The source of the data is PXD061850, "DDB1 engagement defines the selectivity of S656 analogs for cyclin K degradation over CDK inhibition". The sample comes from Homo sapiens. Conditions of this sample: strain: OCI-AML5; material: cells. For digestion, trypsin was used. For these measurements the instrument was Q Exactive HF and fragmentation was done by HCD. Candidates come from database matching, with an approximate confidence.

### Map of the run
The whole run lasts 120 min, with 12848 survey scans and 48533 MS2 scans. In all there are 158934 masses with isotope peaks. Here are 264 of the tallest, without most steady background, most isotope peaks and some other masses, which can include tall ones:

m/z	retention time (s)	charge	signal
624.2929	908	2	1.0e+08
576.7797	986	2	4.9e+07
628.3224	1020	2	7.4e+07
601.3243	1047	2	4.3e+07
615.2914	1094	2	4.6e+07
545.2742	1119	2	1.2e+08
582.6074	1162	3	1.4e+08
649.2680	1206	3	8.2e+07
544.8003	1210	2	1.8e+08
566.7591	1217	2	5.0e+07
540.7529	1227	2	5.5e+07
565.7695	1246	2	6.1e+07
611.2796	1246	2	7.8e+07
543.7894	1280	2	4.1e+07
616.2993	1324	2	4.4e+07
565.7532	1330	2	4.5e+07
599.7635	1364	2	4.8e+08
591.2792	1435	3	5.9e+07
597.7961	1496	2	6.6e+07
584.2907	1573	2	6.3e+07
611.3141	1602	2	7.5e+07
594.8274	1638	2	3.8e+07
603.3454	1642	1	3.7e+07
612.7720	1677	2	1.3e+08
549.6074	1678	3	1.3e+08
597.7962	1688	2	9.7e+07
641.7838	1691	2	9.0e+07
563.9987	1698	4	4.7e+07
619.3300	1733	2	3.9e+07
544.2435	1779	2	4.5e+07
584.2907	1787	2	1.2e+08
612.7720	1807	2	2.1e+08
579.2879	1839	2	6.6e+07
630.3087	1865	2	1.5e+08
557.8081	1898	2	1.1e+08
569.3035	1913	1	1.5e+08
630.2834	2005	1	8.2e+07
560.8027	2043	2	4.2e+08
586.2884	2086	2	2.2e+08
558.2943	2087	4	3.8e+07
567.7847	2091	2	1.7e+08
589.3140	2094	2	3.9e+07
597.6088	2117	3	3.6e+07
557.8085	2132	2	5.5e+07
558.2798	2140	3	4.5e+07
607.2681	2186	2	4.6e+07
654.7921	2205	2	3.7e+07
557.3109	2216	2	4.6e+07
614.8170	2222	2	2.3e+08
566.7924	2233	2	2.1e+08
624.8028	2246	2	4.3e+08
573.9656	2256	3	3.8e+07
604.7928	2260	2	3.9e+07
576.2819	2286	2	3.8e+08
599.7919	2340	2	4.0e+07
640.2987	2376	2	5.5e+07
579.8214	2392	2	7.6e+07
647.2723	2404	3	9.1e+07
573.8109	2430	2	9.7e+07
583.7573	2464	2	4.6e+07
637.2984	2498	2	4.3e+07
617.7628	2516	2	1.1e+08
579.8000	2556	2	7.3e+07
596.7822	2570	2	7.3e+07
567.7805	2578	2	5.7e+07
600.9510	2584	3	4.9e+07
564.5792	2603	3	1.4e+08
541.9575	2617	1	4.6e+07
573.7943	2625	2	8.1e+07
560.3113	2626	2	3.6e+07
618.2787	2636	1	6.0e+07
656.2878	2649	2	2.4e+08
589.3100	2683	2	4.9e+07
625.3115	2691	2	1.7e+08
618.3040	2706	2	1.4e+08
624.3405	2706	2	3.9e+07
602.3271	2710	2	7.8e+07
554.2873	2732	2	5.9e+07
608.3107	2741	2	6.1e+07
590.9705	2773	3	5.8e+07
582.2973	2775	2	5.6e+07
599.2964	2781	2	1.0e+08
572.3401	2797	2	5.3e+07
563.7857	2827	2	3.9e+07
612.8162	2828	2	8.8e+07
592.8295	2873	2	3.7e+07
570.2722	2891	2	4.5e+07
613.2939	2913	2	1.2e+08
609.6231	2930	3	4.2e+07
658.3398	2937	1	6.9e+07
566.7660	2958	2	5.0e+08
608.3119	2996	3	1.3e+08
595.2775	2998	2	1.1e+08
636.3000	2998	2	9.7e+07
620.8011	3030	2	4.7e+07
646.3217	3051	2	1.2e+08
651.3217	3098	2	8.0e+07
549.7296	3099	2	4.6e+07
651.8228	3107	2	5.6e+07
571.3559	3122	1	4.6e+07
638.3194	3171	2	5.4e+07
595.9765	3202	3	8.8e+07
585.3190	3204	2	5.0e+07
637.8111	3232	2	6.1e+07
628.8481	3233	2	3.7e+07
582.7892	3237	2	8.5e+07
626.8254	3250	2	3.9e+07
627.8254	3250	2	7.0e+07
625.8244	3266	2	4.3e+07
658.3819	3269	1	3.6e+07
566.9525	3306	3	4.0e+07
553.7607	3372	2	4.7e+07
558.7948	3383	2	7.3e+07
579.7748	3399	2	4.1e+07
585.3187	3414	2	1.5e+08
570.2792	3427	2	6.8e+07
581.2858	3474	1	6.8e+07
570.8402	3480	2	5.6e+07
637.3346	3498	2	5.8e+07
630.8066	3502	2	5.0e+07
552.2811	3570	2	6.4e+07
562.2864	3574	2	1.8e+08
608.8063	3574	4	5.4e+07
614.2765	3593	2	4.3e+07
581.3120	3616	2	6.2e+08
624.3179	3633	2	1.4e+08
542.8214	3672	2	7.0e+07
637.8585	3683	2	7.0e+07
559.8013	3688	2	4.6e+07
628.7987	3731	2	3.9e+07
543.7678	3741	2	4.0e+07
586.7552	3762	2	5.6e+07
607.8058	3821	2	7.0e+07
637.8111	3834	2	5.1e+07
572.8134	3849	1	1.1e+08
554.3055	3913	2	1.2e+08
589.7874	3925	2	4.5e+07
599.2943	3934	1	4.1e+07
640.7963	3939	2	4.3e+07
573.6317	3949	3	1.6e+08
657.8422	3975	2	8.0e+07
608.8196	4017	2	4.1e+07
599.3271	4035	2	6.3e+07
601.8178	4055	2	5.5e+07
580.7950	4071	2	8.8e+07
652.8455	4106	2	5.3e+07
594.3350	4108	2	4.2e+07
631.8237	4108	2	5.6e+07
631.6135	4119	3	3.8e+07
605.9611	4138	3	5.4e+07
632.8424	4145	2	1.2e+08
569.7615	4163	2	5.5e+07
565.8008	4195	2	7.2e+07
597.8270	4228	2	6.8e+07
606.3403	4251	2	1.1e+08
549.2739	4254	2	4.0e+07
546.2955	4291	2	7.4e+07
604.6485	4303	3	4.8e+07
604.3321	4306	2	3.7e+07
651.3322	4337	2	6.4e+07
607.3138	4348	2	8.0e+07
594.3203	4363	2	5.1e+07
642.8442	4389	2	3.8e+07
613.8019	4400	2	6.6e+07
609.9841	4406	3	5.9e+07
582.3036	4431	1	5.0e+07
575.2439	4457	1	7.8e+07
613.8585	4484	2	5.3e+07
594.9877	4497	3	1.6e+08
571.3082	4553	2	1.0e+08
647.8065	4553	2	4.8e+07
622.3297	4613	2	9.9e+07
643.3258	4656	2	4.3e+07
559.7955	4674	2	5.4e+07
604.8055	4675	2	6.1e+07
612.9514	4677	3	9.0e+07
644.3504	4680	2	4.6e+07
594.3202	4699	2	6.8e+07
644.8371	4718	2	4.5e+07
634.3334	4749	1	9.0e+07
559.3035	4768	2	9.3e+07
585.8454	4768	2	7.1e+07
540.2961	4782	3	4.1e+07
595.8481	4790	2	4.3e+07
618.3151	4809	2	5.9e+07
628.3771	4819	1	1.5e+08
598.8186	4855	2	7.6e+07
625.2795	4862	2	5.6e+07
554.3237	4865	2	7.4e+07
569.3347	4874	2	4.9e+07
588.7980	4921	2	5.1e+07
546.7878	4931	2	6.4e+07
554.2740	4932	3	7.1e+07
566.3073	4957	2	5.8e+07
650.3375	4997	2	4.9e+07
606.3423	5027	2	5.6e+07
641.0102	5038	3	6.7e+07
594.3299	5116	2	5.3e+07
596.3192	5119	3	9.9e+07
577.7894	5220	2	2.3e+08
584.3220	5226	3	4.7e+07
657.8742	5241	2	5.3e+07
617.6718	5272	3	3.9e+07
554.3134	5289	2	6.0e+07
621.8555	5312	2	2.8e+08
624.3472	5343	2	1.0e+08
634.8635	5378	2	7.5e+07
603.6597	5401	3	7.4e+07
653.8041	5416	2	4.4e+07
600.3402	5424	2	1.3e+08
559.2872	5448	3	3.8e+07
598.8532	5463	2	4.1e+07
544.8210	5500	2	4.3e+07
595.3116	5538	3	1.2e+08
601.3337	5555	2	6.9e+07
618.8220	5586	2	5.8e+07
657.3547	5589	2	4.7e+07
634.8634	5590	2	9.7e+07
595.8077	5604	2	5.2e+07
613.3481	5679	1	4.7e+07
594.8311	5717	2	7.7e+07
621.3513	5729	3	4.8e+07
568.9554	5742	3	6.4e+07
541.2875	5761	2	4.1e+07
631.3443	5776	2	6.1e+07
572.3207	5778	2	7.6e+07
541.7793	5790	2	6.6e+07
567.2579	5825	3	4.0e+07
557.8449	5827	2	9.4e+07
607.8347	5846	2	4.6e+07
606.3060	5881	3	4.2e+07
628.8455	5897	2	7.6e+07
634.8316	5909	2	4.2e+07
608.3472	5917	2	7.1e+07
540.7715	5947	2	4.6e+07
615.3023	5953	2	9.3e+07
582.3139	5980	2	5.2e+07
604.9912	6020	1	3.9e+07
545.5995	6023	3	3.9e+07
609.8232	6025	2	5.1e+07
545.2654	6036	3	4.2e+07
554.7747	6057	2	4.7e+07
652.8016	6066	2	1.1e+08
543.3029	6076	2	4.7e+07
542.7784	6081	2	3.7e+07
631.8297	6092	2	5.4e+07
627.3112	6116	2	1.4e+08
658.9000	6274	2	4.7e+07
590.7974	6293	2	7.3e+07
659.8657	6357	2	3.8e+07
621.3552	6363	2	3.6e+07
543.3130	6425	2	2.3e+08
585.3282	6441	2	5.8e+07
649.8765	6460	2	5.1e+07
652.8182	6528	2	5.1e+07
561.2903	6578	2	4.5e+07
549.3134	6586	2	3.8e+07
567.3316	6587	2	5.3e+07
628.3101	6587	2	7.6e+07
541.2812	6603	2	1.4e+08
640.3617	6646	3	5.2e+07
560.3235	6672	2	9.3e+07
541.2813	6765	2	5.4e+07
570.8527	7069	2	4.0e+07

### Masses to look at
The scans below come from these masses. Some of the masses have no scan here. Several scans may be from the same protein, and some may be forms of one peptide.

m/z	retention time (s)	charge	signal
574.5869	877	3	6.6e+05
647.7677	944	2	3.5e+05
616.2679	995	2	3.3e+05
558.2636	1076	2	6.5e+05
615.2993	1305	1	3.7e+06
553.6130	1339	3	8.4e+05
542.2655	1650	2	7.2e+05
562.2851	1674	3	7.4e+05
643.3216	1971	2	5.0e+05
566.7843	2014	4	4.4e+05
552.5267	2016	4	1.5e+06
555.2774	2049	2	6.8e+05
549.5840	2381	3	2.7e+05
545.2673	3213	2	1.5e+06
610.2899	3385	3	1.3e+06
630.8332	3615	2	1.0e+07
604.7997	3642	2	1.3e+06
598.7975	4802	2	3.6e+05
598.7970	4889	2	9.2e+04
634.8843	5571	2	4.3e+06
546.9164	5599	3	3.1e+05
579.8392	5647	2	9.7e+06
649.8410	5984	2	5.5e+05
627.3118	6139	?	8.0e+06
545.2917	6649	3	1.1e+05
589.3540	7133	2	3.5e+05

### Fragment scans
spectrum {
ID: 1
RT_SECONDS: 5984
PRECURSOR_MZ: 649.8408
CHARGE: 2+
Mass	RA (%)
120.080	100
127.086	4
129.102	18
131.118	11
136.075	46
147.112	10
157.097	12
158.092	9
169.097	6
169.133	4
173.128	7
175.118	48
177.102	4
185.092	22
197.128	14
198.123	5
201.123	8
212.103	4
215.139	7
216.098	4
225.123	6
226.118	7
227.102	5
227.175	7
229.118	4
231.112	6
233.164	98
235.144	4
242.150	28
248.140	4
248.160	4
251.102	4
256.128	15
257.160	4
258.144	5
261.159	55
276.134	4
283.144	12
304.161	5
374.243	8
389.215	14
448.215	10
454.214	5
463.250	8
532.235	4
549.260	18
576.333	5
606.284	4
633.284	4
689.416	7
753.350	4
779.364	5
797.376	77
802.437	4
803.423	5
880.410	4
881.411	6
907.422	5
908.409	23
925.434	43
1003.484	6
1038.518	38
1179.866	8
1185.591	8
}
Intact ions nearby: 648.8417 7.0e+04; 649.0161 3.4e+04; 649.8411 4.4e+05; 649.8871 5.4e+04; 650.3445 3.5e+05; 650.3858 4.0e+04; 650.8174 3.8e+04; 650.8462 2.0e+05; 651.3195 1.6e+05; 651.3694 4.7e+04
Best match: LFLQFTTGTDR (very strong)
What each peak is:
175.118  y1 +R
448.215  y4 +GTD
549.260  y5 +T
797.376  y7 +FT
925.434  y8 +Q
1038.518  y9 +L
1185.591  y10 +F
261.159  b2 +LF
374.243  b3 +L
158.092  y1-NH3
532.235  y5-NH3
633.284  y6-NH3
779.364  y7-H2O
907.422  y8-H2O
908.409  y8-NH3
454.214  y8-H2O++
233.164  a2
242.150  internal LQ
248.140  internal QF-CO
276.134  internal QF
389.215  internal FLQ
120.080  imm. F
Probable second peptide in the scan: SPALQILLTNTK, charge 2, m/z 649.89; its peaks: y1 147.112, b2 185.092, y2 248.160, b3 256.128, y4 463.250, y5 576.333, y6 689.416

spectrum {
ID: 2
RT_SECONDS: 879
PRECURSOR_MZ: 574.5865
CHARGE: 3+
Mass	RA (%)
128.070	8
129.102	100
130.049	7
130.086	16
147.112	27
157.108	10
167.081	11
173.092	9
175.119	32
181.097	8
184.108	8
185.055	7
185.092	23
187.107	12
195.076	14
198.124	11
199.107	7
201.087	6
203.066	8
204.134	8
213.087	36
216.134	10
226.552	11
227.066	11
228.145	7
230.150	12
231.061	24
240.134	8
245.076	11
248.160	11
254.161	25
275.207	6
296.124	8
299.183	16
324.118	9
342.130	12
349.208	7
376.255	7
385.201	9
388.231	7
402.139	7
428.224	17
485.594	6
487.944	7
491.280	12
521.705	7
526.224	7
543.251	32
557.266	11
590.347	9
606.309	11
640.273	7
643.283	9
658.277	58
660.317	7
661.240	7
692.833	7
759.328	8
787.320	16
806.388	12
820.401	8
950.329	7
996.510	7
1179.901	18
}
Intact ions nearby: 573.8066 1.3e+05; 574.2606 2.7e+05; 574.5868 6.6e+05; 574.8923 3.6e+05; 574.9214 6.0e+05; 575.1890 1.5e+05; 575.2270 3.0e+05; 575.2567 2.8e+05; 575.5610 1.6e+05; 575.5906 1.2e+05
Best match: RAAEDDEDDDVDTKK (very strong)
What each peak is:
147.112  y1 +K
275.207  y2 +K
376.255  y3 +T
491.280  y4 +D
590.347  y5 +V
820.401  y7 +DD
228.145  b2 +RA
299.183  b3 +A
428.224  b4 +E
543.251  b5 +D
658.277  b6 +D
787.320  b7 +E
129.102  y1-H2O
130.086  y1-NH3
526.224  b5-NH3
640.273  b6-H2O
759.328  a7

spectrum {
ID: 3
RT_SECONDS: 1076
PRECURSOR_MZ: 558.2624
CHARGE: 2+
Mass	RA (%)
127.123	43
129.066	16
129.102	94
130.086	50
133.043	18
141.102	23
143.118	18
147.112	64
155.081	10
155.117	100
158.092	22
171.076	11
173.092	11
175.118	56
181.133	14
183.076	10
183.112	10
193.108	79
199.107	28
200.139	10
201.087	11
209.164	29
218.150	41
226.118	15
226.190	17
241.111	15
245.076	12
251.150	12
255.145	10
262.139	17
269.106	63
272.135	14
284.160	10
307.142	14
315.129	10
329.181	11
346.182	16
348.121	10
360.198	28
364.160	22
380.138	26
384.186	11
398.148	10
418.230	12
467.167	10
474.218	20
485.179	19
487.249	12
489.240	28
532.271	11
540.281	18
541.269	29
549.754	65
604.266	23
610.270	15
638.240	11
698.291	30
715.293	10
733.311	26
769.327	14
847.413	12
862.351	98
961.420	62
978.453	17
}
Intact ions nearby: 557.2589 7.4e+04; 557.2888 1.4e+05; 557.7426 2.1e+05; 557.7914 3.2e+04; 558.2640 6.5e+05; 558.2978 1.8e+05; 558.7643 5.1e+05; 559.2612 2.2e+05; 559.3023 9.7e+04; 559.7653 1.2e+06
Best match: HMESVNAEAK (very strong)
What each peak is:
147.112  y1 +K
218.150  y2 +A
418.230  y4 +AE
532.271  y5 +N
847.413  y8 +ESV
978.453  y9 +M
269.106  b2 +HM
398.148  b3 +E
485.179  b4 +S
698.291  b6 +VN
769.327  b7 +A
129.102  y1-H2O
130.086  y1-NH3
200.139  y2-H2O
329.181  y3-H2O
961.420  y9-NH3
380.138  b3-H2O
467.167  b4-H2O
241.111  a2
315.129  internal NAE
348.121  internal MES

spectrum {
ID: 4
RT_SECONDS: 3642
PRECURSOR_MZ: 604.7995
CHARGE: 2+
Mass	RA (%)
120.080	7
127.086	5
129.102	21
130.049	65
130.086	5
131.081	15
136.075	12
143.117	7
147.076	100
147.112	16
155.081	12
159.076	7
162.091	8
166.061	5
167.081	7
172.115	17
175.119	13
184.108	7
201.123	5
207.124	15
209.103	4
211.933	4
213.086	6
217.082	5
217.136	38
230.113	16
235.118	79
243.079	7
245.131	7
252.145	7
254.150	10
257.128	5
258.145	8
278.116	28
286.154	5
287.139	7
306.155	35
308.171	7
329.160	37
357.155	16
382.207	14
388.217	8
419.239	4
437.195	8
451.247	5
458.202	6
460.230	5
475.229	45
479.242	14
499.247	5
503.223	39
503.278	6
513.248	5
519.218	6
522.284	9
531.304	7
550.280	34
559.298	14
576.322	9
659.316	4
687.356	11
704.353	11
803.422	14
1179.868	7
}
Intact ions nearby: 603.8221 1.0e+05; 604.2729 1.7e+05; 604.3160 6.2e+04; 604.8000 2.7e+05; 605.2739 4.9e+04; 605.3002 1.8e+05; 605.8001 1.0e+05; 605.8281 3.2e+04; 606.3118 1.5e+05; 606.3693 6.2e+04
Best match: MLPHAPGVQMQ (very strong)
What each peak is:
147.076  y1 +Q
278.116  y2 +M
659.316  y6
245.131  b2 +ML
479.242  b4 +PH
550.280  b5 +A
704.353  b7 +PG
803.422  b8 +V
130.049  y1-NH3
217.136  a2
451.247  a4
522.284  a5
254.150  internal PGV
306.155  internal PHA
382.207  internal PGVQ
419.239  internal LPHA
460.230  internal PHAPG
513.248  internal PGVQM
559.298  internal PHAPGV

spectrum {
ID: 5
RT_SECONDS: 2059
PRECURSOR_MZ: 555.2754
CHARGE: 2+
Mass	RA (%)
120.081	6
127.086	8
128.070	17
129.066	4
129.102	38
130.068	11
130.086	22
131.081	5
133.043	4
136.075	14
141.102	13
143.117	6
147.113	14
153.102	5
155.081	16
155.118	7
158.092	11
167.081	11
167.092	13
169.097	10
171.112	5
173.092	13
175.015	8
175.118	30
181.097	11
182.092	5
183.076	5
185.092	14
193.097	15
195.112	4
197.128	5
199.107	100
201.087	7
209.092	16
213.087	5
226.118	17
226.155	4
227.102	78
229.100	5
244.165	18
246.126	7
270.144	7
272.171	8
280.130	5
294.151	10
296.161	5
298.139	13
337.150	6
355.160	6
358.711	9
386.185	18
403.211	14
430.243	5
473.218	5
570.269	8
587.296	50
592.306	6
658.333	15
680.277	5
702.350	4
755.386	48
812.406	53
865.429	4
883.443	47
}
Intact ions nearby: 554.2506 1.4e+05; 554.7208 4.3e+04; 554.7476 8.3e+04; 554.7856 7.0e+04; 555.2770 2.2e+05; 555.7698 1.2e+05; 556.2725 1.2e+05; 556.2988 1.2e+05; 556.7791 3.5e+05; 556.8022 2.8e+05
Best match: [+26.0157]-EAAGPAPSPMR (moderate)
What each peak is:
175.118  y1 +R
403.211  y3 +PM
587.296  y5 +PS
294.151  y5++
658.333  y6 +A
755.386  y7 +P
812.406  y8 +G
883.443  y9 +A
227.102  b2 +[+26.0157]-EA
298.139  b3 +A
355.160  b4 +G
158.092  y1-NH3
386.185  y3-NH3
473.218  y4-NH3
570.269  y5-NH3
865.429  y9-H2O
209.092  b2-H2O
280.130  b3-H2O
337.150  b4-H2O
128.070  a1
199.107  a2
270.144  a3
127.086  internal GP-CO
129.066  internal AG
141.102  internal PA-CO
155.081  internal GP
167.081  internal PS-H2O
169.097  internal PA
185.092  internal PS
226.118  internal AGP
229.100  internal PM

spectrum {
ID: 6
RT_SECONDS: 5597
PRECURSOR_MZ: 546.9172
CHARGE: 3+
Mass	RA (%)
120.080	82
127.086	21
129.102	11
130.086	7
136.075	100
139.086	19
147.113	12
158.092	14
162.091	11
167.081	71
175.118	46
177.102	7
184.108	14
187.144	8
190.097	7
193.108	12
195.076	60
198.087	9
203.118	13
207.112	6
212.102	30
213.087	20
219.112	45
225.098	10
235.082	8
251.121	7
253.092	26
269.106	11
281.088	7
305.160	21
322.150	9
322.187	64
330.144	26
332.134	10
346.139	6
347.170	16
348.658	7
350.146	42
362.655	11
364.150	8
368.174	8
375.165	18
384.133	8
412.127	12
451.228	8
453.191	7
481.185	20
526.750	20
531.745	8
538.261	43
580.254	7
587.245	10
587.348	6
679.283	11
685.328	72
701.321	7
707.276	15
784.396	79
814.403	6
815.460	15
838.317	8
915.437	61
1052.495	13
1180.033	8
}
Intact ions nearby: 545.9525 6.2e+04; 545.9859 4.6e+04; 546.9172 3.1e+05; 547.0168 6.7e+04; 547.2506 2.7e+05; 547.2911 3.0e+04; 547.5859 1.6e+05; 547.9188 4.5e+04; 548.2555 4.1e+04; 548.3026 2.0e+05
Best match: [+26.0157]-QGYPDHMVFSEFR (strong)
What each peak is:
175.118  y1 +R
322.187  y2 +F
451.228  y3 +E
538.261  y4 +S
685.328  y5 +F
784.396  y6 +V
915.437  y7 +M
1052.495  y8 +H
526.750  y8++
212.102  b2 +[+26.0157]-QG
375.165  b3 +Y
587.245  b5 +PD
362.655  b6++ +H
158.092  y1-NH3
305.160  y2-NH3
195.076  b2-NH3
707.276  b6-NH3
838.317  b7-NH3
127.086  a1
184.108  a2
347.170  a3
213.087  internal PD
225.098  internal DH-CO
253.092  internal DH
269.106  internal HM
346.139  internal FSE-H2O
350.146  internal PDH
364.150  internal FSE
368.174  internal HMV
384.133  internal DHM
481.185  internal PDHM
580.254  internal PDHMV
120.080  imm. F
136.075  imm. Y

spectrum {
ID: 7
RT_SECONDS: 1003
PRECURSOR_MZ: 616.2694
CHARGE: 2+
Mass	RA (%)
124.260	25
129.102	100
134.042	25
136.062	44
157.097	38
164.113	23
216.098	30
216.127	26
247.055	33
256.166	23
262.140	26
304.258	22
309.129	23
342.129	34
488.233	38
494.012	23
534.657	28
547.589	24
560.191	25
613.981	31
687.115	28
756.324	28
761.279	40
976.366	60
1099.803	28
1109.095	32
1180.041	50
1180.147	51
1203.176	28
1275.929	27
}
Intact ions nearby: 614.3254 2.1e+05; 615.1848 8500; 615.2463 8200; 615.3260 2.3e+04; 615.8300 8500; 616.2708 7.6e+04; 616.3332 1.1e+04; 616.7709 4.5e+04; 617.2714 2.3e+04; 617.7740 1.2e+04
Best match: GVVSQC[+57.0215]EHC[+57.0215]R (strong)
What each peak is:
761.279  y5
976.366  y7 +SQ
157.097  b2 +GV
256.166  b3 +V
129.102  a2

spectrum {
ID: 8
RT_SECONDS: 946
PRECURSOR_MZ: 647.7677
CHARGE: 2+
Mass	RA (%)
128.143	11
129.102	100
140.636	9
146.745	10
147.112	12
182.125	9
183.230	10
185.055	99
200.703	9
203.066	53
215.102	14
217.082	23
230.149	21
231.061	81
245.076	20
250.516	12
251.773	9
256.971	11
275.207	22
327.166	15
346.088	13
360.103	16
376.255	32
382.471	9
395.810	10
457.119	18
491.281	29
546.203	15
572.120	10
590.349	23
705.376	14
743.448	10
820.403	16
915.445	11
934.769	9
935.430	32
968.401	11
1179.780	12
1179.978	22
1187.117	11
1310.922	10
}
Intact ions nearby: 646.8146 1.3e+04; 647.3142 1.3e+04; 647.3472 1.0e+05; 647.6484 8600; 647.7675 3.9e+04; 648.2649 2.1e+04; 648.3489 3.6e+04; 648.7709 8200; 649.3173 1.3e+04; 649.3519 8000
Compared with scan 2, the neutral mass is about 427.22 Da lighter. The peaks in common include scan 2's y1, y2, y3, y4, y5 and y7. Moved by the same mass: scan 2's b6 to 231.061 (b2 here), b7 to 360.103 (b3 here).
Best match: DDEDDDVDTKK (very strong)
What each peak is:
147.112  y1 +K
275.207  y2 +K
376.255  y3 +T
491.281  y4 +D
590.349  y5 +V
705.376  y6 +D
820.403  y7 +D
935.430  y8 +D
231.061  b2 +DD
360.103  b3 +E
129.102  y1-H2O
457.119  b4-H2O
203.066  a2
346.088  internal DDD

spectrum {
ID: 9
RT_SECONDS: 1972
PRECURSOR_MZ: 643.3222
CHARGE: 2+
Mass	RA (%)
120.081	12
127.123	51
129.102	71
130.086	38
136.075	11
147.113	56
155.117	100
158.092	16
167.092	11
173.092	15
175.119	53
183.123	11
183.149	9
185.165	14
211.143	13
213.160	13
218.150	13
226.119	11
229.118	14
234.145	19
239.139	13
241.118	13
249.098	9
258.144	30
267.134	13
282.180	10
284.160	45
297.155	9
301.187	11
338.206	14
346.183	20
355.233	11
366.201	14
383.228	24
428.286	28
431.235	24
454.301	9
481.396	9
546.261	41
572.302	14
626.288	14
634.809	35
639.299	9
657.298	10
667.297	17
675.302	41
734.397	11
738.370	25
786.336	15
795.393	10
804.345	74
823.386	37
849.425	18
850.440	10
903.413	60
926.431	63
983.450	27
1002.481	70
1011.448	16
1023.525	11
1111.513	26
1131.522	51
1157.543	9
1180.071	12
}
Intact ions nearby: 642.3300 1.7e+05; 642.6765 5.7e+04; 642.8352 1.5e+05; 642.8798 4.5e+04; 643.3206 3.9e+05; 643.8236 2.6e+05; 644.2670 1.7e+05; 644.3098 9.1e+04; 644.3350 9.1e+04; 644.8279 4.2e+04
Best match: [+26.0157]-KEVVEEAENGR (strong)
What each peak is:
175.119  y1 +R
346.183  y3 +NG
546.261  y5 +AE
675.302  y6 +E
804.345  y7 +E
903.413  y8 +V
1002.481  y9 +V
1131.522  y10 +E
155.117  b1 +[+26.0157]-K
284.160  b2 +E
383.228  b3 +V
1111.513  b10
158.092  y1-NH3
657.298  y6-H2O
786.336  y7-H2O
267.134  b2-NH3
366.201  b3-NH3
127.123  a1
355.233  a3
634.809  precursor-NH3++
229.118  internal EV

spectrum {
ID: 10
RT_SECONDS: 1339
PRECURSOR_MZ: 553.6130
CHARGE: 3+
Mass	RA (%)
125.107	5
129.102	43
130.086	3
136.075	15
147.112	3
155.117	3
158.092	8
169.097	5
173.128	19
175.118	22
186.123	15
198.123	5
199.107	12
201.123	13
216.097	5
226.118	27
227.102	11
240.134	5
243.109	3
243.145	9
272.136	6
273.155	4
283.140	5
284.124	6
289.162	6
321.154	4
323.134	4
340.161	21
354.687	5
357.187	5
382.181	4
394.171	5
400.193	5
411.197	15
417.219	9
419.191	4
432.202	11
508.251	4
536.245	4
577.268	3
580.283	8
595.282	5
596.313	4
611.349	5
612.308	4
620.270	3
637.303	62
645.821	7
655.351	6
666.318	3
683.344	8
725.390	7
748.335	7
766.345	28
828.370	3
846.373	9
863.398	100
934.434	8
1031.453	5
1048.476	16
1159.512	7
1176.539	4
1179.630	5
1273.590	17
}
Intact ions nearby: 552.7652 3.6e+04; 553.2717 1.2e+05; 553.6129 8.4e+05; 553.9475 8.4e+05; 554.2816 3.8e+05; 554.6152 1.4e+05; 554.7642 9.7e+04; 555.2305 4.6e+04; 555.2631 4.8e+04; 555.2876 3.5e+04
Best match: LSGKPQNAPEGYQNR (very strong)
What each peak is:
175.118  y1 +R
289.162  y2 +N
417.219  y3 +Q
580.283  y4 +Y
637.303  y5 +G
766.345  y6 +E
863.398  y7 +P
432.202  y7++
934.434  y8 +A
1048.476  y9 +N
1176.539  y10 +Q
1273.590  y11 +P
201.123  b2 +LS
611.349  b6
725.390  b7 +N
158.092  y1-NH3
272.136  y2-NH3
400.193  y3-NH3
748.335  y6-H2O
846.373  y7-NH3
1031.453  y9-NH3
1159.512  y10-NH3
240.134  b3-H2O
354.687  b7-NH3++
173.128  a2
169.097  internal AP
186.123  internal GK
198.123  internal PQ-CO
199.107  internal PE-CO
226.118  internal PQ
227.102  internal PE
243.109  internal QN
273.155  internal SGK
283.140  internal NAP
284.124  internal PEG
340.161  internal PQN
411.197  internal PQNA
508.251  internal PQNAP
136.075  imm. Y

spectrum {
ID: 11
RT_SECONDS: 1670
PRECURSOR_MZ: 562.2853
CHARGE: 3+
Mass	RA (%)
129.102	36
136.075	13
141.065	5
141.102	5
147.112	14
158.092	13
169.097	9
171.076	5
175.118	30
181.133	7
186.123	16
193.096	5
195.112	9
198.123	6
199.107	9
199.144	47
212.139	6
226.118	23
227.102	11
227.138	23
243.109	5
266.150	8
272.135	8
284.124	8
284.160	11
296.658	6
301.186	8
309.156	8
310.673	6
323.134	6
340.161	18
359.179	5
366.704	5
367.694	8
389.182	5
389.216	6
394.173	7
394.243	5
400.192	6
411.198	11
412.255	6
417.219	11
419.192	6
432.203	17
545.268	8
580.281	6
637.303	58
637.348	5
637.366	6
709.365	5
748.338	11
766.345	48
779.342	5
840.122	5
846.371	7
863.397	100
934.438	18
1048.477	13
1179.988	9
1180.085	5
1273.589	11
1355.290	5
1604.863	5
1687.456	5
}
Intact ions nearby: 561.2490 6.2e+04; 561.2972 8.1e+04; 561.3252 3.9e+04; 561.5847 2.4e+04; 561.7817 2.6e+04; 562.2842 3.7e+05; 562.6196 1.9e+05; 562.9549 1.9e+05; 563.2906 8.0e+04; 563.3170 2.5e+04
Against scan 10, the neutral mass is about 26.02 Da heavier. Shared peaks include that scan's y4, y5, y6, y7, y7++, y8, y9 and y11. Shifted by that mass: that scan's b2 to 227.138, b6 to 637.366.
Best match: [+26.0157]-LSGKPQNAPEGYQNR (strong)
What each peak is:
175.118  y1 +R
417.219  y3 +QN
580.281  y4 +Y
637.303  y5 +G
766.345  y6 +E
863.397  y7 +P
432.203  y7++
934.438  y8 +A
1048.477  y9 +N
1273.589  y11 +PQ
227.138  b2 +[+26.0157]-LS
284.160  b3 +G
412.255  b4 +K
637.366  b6 +PQ
158.092  y1-NH3
272.135  y2-NH3
400.192  y3-NH3
748.338  y6-H2O
846.371  y7-NH3
266.150  b3-H2O
394.243  b4-H2O
310.673  b6-NH3++
367.694  b7-NH3++
199.144  a2
141.102  internal AP-CO
169.097  internal AP
186.123  internal GK
198.123  internal PQ-CO
199.107  internal PE-CO
226.118  internal PQ
227.102  internal PE
243.109  internal QN
284.124  internal PEG
340.161  internal PQN
411.198  internal PQNA
136.075  imm. Y

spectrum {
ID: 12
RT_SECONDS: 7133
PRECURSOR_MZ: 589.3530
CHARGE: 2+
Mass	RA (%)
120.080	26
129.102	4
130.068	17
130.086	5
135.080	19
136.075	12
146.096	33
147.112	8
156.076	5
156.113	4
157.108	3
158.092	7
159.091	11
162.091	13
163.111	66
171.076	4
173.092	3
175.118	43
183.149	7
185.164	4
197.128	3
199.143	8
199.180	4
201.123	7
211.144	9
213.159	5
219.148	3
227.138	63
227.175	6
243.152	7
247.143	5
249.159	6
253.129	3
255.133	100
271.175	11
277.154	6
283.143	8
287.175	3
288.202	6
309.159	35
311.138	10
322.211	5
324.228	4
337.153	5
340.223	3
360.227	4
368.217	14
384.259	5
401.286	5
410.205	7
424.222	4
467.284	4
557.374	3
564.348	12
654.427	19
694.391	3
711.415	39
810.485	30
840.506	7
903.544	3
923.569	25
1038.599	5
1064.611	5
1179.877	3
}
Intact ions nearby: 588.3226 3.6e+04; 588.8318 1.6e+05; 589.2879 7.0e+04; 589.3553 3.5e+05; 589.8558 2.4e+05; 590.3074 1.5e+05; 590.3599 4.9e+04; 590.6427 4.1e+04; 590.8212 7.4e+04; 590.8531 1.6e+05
Best match: [+26.0157]-LDIVFYLLR (strong)
What each peak is:
175.118  y1 +R
288.202  y2 +L
401.286  y3 +L
564.348  y4 +Y
711.415  y5 +F
810.485  y6 +V
923.569  y7 +I
1038.599  y8 +D
255.133  b2 +[+26.0157]-LD
368.217  b3 +I
467.284  b4 +V
157.108  y1-H2O
158.092  y1-NH3
271.175  y2-NH3
384.259  y3-NH3
694.391  y5-NH3
227.138  a2
340.223  a3
185.164  internal IV-CO
199.180  internal LL-CO
213.159  internal IV
219.148  internal VF-CO
227.175  internal LL
247.143  internal VF
249.159  internal YL-CO
277.154  internal YL
283.143  internal FY-CO
311.138  internal FY
360.227  internal IVF
410.205  internal VFY
424.222  internal FYL
120.080  imm. F
136.075  imm. Y

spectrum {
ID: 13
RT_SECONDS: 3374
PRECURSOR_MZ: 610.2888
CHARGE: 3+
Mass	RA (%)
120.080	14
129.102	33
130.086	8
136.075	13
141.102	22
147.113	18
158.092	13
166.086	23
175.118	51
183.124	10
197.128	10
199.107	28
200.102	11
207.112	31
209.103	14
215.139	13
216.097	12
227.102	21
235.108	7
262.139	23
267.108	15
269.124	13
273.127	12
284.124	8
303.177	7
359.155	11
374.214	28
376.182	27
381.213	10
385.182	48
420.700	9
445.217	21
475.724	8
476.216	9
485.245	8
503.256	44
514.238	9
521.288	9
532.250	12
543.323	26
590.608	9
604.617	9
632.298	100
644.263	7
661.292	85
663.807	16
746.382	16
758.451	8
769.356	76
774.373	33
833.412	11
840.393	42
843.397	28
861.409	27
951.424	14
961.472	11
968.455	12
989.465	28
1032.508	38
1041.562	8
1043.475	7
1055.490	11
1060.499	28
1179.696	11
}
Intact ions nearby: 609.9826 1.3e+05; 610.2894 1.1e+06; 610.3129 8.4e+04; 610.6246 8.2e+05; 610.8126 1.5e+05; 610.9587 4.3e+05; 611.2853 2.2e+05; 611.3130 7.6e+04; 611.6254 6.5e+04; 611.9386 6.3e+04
Best match: [+26.0157]-RFDSELSQAHEEAQR (strong)
What each peak is:
175.118  y1 +R
303.177  y2 +Q
374.214  y3 +A
503.256  y4 +E
632.298  y5 +E
769.356  y6 +H
385.182  y6++
840.393  y7 +A
420.700  y7++
968.455  y8 +Q
1055.490  y9 +S
183.124  b1 +[+26.0157]-R
445.217  b3 +FD
532.250  b4 +S
661.292  b5 +E
774.373  b6 +L
861.409  b7 +S
989.465  b8 +Q
1060.499  b9 +A
663.807  b11++ +HE
158.092  y1-NH3
485.245  y4-H2O
951.424  y8-NH3
475.724  y8-H2O++
476.216  y8-NH3++
514.238  b4-H2O
644.263  b5-NH3
843.397  b7-H2O
1043.475  b9-NH3
746.382  a6
833.412  a7
961.472  a8
1032.508  a9
604.617  precursor-NH3+++
200.102  internal QA
209.103  internal AH
216.097  internal SQ
267.108  internal HE
120.080  imm. F

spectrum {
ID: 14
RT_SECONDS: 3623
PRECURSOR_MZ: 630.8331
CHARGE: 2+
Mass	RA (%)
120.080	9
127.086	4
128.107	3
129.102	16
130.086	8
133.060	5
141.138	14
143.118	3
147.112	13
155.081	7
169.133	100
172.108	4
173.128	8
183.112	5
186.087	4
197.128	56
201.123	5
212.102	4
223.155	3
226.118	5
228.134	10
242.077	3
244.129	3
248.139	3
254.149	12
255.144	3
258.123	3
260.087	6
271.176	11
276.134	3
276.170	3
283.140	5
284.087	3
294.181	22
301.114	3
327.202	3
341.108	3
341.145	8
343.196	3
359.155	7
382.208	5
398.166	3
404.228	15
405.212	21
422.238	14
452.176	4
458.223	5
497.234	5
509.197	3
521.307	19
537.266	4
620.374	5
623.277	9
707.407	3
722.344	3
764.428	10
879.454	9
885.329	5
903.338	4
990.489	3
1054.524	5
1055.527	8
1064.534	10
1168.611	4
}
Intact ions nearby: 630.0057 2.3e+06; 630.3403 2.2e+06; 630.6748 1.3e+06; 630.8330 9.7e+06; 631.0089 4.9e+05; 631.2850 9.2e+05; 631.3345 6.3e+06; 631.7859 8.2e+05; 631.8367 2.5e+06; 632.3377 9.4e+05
Best match: [+26.0157]-VAGQDGSVVQFK (strong)
What each peak is:
147.112  y1 +K
294.181  y2 +F
422.238  y3 +Q
521.307  y4 +V
620.374  y5 +V
707.407  y6 +S
764.428  y7 +G
879.454  y8 +D
1064.534  y10 +GQ
197.128  b2 +[+26.0157]-VA
254.149  b3 +G
382.208  b4 +Q
497.234  b5 +D
129.102  y1-H2O
130.086  y1-NH3
276.170  y2-H2O
404.228  y3-H2O
405.212  y3-NH3
990.489  y9-NH3
623.277  b7-H2O
722.344  b8-H2O
169.133  a2
186.087  internal GQ
226.118  internal GSV-H2O
228.134  internal VQ
242.077  internal DGS-H2O
244.129  internal GSV
248.139  internal QF-CO
260.087  internal DGS
276.134  internal QF
301.114  internal GQD
327.202  internal VVQ
343.196  internal GSVV
359.155  internal DGSV
120.080  imm. F

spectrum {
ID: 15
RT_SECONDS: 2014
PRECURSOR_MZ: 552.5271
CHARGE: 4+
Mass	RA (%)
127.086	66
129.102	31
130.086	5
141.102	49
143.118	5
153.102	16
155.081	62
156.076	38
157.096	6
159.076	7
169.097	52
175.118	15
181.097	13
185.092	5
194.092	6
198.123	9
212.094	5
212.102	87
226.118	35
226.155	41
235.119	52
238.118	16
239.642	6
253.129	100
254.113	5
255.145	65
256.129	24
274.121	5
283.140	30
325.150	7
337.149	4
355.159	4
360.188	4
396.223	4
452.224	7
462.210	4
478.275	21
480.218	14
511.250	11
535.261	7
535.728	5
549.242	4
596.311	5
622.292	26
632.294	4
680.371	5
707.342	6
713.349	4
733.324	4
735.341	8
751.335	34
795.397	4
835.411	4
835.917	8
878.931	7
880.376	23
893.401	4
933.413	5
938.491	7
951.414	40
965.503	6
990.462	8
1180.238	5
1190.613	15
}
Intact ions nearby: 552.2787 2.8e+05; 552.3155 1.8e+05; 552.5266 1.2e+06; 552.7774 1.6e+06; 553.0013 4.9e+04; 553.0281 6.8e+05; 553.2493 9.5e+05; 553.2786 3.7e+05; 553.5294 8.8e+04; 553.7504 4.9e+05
Best match: GPGAPASPSASHPQGLDTTPKPH (very strong)
What each peak is:
156.076  y1 +H
253.129  y2 +P
478.275  y4 +PK
239.642  y4++
680.371  y6 +TT
795.397  y7 +D
965.503  y9 +GL
1190.613  y11 +PQ
835.411  y16++
878.931  y17++ +S
155.081  b2 +GP
212.102  b3 +G
283.140  b4 +A
235.119  y2-H2O
194.092  b3-H2O
127.086  a2
255.145  a4
238.118  internal PAS-H2O
256.129  internal PAS
396.223  internal PQGL
480.218  internal PSASH
511.250  internal PQGLD
835.917  y16++ M+1
Probable second peptide in the scan: GPAEESSSWR, charge 2, m/z 553.25; its peaks: y1 175.118, b3 226.118, b4 355.159, y4 535.261, y5 622.292, y6 751.335, y7 880.376, y8 951.414

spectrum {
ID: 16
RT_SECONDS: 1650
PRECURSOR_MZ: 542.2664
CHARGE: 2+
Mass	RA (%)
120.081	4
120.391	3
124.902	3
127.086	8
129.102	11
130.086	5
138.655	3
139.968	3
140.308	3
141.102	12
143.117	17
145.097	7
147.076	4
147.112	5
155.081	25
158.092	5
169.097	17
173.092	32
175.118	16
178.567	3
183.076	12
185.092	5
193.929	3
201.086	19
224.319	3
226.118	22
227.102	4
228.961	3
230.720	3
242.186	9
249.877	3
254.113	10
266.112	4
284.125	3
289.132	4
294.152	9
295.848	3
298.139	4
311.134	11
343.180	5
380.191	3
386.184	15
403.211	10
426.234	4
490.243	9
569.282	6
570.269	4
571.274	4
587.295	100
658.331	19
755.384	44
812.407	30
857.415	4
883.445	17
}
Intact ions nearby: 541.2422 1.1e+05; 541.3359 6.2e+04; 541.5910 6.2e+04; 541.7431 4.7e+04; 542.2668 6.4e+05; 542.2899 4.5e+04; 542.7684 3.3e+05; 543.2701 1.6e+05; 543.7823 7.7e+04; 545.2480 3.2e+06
Best match: EAAGPAPSPMR (very strong)
What each peak is:
175.118  y1 +R
403.211  y3 +PM
490.243  y4 +S
587.295  y5 +P
294.152  y5++
658.331  y6 +A
755.384  y7 +P
812.407  y8 +G
883.445  y9 +A
201.086  b2 +EA
158.092  y1-NH3
289.132  y2-NH3
386.184  y3-NH3
569.282  y5-H2O
570.269  y5-NH3
183.076  b2-H2O
254.113  b3-H2O
311.134  b4-H2O
173.092  a2
127.086  internal GP-CO
141.102  internal PA-CO
155.081  internal GP
169.097  internal PA
185.092  internal PS
226.118  internal AGP

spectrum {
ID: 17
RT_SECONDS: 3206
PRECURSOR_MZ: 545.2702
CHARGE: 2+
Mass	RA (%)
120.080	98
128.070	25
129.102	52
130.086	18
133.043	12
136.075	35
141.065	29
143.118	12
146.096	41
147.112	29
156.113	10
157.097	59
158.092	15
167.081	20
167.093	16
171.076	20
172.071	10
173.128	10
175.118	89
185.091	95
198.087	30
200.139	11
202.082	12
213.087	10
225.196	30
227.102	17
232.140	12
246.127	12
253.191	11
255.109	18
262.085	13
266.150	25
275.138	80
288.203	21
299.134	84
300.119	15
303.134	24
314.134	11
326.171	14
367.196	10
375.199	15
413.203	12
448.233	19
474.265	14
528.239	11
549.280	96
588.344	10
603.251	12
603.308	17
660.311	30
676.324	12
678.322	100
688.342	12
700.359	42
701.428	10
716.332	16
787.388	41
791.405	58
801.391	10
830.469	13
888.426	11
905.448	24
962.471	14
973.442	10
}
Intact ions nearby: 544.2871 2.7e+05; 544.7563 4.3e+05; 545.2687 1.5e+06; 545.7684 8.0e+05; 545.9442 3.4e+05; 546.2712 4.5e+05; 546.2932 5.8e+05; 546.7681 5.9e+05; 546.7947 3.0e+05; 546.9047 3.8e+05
Best match: [+26.0157]-TGNLETC[+57.0215]LR (strong)
What each peak is:
175.118  y1 +R
288.203  y2 +L
448.233  y3 +C[+57.0215]
549.280  y4 +T
678.322  y5 +E
791.405  y6 +L
905.448  y7 +N
962.471  y8 +G
128.070  b1 +[+26.0157]-T
185.091  b2 +G
299.134  b3 +N
158.092  y1-NH3
660.311  y5-H2O
888.426  y7-NH3
167.081  b2-H2O
157.097  a2
172.071  internal GN
262.085  internal TC[+57.0215]
133.043  imm. C(cam)

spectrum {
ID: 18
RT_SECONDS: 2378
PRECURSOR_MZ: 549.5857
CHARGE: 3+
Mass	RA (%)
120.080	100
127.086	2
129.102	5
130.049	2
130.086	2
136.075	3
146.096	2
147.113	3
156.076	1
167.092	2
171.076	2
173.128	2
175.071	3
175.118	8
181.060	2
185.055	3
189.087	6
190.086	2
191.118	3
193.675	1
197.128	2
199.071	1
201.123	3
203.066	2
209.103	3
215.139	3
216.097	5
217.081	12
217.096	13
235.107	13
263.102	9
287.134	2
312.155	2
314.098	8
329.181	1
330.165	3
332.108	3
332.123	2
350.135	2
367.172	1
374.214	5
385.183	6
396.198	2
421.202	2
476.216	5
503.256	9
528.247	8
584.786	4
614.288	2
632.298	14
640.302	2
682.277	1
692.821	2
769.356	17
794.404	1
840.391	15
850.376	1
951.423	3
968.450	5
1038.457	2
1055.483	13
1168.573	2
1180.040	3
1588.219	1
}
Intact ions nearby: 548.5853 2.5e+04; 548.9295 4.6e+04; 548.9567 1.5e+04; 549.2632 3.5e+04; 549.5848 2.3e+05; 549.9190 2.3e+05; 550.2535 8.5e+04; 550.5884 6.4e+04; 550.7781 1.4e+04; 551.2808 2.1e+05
Compared with scan 13, this peptide measures about 182.11 Da lighter. Shared peaks include that scan's y3, y4, y5, y6, y6++, y7, y8 and y9. Moved by the same mass: that scan's b3 to 263.102 (b2 here), b4 to 350.135 (b3 here).
Best match: FDSELSQAHEEAQR (very strong)
What each peak is:
175.118  y1 +R
374.214  y3 +AQ
503.256  y4 +E
632.298  y5 +E
769.356  y6 +H
385.183  y6++
840.391  y7 +A
968.450  y8 +Q
1055.483  y9 +S
528.247  y9++
1168.573  y10 +L
584.786  y10++
692.821  y12++ +SE
263.102  b2 +FD
350.135  b3 +S
614.288  y5-H2O
951.423  y8-NH3
476.216  y8-NH3++
1038.457  y9-NH3
640.302  y11-H2O++
332.123  b3-H2O
235.107  a2
173.128  internal LS-CO
175.071  internal DS-CO
185.055  internal DS-H2O
189.087  internal SE-CO
199.071  internal SE-H2O
201.123  internal LS
203.066  internal DS
209.103  internal AH
216.097  internal SQ
217.081  internal SE
287.134  internal SQA
312.155  internal SEL-H2O
314.098  internal DSE-H2O
329.181  internal LSQ
330.165  internal SEL
332.108  internal DSE
120.080  imm. F

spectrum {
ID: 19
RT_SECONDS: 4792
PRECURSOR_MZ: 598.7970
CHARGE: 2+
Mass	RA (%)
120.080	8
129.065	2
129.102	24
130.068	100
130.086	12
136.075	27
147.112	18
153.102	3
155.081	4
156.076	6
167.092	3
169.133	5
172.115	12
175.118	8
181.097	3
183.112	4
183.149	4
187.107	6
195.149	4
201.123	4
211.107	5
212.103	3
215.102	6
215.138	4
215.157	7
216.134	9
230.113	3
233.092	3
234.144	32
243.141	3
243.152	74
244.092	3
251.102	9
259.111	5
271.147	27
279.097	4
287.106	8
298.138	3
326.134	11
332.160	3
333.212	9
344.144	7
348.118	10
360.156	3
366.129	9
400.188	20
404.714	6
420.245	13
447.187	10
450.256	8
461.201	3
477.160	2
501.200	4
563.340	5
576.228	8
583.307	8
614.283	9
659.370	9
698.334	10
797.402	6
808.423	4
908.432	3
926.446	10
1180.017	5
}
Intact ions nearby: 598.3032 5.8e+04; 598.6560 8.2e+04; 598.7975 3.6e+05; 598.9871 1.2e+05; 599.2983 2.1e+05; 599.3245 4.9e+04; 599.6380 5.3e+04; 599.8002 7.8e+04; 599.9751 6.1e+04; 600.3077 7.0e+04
Best match: [+26.0157]-IMEVDYSVSK (strong)
What each peak is:
147.112  y1 +K
234.144  y2 +S
333.212  y3 +V
420.245  y4 +S
583.307  y5 +Y
698.334  y6 +D
797.402  y7 +V
926.446  y8 +E
271.147  b2 +[+26.0157]-IM
400.188  b3 +E
614.283  b5 +VD
129.102  y1-H2O
130.086  y1-NH3
216.134  y2-H2O
908.432  y8-H2O
243.152  a2
187.107  internal SV
215.102  internal VD
233.092  internal YS-H2O
251.102  internal YS
279.097  internal DY
326.134  internal EVD-H2O
344.144  internal EVD
348.118  internal DYS-H2O
360.156  internal MEV
366.129  internal DYS
136.075  imm. Y

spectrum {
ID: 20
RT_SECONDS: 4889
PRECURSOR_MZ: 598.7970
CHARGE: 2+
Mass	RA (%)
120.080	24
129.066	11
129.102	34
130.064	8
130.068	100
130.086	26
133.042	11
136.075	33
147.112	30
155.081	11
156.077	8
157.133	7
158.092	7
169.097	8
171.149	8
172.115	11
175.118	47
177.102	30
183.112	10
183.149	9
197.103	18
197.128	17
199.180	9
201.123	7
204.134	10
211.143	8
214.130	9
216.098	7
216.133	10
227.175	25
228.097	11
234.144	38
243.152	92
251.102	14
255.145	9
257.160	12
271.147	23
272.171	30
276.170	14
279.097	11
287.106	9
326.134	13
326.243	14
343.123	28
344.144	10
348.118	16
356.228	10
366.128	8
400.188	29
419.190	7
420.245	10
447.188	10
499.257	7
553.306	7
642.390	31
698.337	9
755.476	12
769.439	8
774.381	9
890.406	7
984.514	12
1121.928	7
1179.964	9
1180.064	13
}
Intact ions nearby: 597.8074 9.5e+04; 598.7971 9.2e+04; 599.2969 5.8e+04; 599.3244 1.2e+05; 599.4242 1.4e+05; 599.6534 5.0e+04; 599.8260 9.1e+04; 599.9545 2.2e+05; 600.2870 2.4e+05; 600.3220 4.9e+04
Same precursor as scan 19, but 2 min later. Recurring here: scan 19's b2, b3, y1, y2, y4 and y6.
Best match: [+26.0157]-IMEVDYSVSK (strong)
What each peak is:
147.112  y1 +K
234.144  y2 +S
420.245  y4 +SV
698.337  y6 +DY
271.147  b2 +[+26.0157]-IM
400.188  b3 +E
499.257  b4 +V
129.102  y1-H2O
130.086  y1-NH3
216.133  y2-H2O
243.152  a2
326.134  internal EVD-H2O
344.144  internal EVD
348.118  internal DYS-H2O
366.128  internal DYS
136.075  imm. Y

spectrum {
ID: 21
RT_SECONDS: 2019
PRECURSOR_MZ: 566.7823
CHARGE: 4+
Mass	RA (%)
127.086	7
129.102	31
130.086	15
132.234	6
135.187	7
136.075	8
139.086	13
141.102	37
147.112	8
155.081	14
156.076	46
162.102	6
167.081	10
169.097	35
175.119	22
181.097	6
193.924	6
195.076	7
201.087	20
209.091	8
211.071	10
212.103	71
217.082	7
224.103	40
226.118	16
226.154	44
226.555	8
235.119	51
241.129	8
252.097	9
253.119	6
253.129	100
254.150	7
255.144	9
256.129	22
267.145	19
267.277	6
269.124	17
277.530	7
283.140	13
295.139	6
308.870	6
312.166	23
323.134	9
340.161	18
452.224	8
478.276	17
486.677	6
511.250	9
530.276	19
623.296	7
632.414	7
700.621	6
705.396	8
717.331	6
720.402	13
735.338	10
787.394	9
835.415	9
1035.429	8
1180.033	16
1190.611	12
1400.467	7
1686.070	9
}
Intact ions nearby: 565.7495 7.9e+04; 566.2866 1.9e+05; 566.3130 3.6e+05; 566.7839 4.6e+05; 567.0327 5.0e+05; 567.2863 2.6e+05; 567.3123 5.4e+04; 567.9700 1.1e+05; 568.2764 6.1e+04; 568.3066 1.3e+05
Best match: [+57.0215]-GPGAPASPSASHPQGLDTTPKPH (very weak)
What each peak is:
156.076  y1 +H
253.129  y2 +P
478.276  y4 +PK
1190.611  y11
835.415  y16++
212.103  b2 +[+57.0215]-GP
269.124  b3 +G
340.161  b4 +A
235.119  y2-H2O
241.129  a3
312.166  a4
226.118  internal PGA
256.129  internal PAS
283.140  internal PQG
511.250  internal PQGLD

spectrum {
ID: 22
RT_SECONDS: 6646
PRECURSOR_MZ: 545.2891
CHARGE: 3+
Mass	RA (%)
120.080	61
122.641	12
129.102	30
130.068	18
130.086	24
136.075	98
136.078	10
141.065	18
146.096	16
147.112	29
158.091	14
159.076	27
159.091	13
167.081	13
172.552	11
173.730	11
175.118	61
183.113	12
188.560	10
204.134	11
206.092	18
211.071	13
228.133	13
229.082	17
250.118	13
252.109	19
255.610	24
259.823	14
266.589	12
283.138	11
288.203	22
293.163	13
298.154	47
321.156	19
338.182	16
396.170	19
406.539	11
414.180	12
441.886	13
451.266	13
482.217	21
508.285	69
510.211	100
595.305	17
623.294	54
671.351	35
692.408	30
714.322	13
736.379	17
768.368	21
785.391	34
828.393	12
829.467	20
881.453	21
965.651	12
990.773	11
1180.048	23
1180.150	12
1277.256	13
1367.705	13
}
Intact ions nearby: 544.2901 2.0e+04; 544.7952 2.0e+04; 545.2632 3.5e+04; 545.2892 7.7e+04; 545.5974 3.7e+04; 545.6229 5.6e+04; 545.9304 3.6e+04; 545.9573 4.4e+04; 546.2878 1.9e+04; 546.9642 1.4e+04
Best match: [+26.0157]-MTHNLLLNYGLYR (strong)
What each peak is:
175.118  y1 +R
338.182  y2 +Y
451.266  y3 +L
508.285  y4 +G
671.351  y5 +Y
785.391  y6 +N
396.170  b3 +[+26.0157]-MTH
510.211  b4 +N
255.610  b4++
623.294  b5 +L
736.379  b6 +L
158.091  y1-NH3
321.156  y2-NH3
768.368  y6-NH3
881.453  y7-NH3
130.068  a1
482.217  a4
595.305  a5
228.133  internal NL
252.109  internal HN
136.075  imm. Y

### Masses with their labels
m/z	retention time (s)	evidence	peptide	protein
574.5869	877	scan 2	RAAEDDEDDDVDTKK	PTMA
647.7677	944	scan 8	DDEDDDVDTKK	PTMA
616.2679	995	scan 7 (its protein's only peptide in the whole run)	GVVSQC[+57.0215]EHC[+57.0215]R	ZMYM3 (rests on one peptide)
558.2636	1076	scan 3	HMESVNAEAK	ARHGAP4
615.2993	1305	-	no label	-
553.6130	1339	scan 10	LSGKPQNAPEGYQNR	CDC20
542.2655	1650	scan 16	EAAGPAPSPMR	CDC20
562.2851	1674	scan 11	[+26.0157]-LSGKPQNAPEGYQNR	CDC20
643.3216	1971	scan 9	[+26.0157]-KEVVEEAENGR	PTMA
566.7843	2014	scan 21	[+57.0215]-GPGAPASPSASHPQGLDTTPKPH (only a guess)	ARHGAP4, if the peptide is right
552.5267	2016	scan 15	GPGAPASPSASHPQGLDTTPKPH	ARHGAP4
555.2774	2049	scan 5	[+26.0157]-EAAGPAPSPMR (uncertain)	CDC20, if the peptide is right
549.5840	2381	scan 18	FDSELSQAHEEAQR	MYO18A
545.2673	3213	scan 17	[+26.0157]-TGNLETC[+57.0215]LR	GIT1 (or a close relative)
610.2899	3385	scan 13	[+26.0157]-RFDSELSQAHEEAQR	MYO18A
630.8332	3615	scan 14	[+26.0157]-VAGQDGSVVQFK	SUMO3 (or a close relative)
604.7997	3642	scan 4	MLPHAPGVQMQ	HDAC1 (or a close relative)
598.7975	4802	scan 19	[+26.0157]-IMEVDYSVSK	IGF2BP2
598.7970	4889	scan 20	[+26.0157]-IMEVDYSVSK	IGF2BP2
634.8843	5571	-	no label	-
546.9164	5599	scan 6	[+26.0157]-QGYPDHMVFSEFR	MYO18A
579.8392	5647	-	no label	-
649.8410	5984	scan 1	LFLQFTTGTDR	UBE3A
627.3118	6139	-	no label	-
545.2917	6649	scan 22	[+26.0157]-MTHNLLLNYGLYR	HDAC1 (or a close relative)
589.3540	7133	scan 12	[+26.0157]-LDIVFYLLR	PSMD6

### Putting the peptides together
- Scans 2, 8 and 9: 3 peptides of Prothymosin alpha (PTMA, P06454). These scans cover residues 21-31 and 90-104 of its 111 residues.
- Scans 3 and 15: 2 peptides of Rho GTPase-activating protein 4 (ARHGAP4, P98171). These scans cover residues 175-184 and 924-946 of its 946 residues. Scan 21 may belong here too.
- Scans 4 and 22: 2 peptides of Histone deacetylase 1 (HDAC1, Q13547). These scans cover residues 37-49 and 372-382 of its 482 residues. Each could also come from a close relative.
- Scans 6, 13 and 18: 3 peptides of Unconventional myosin-XVIIIa (MYO18A, Q92614). These scans cover residues 1110-1122 and 1462-1476 of its 2054 residues.
- Scans 10, 11 and 16: 2 peptides of Cell division cycle protein 20 homolog (CDC20, Q12834). These scans cover residues 34-44 and 133-147 of its 499 residues. Scan 5 may belong here too.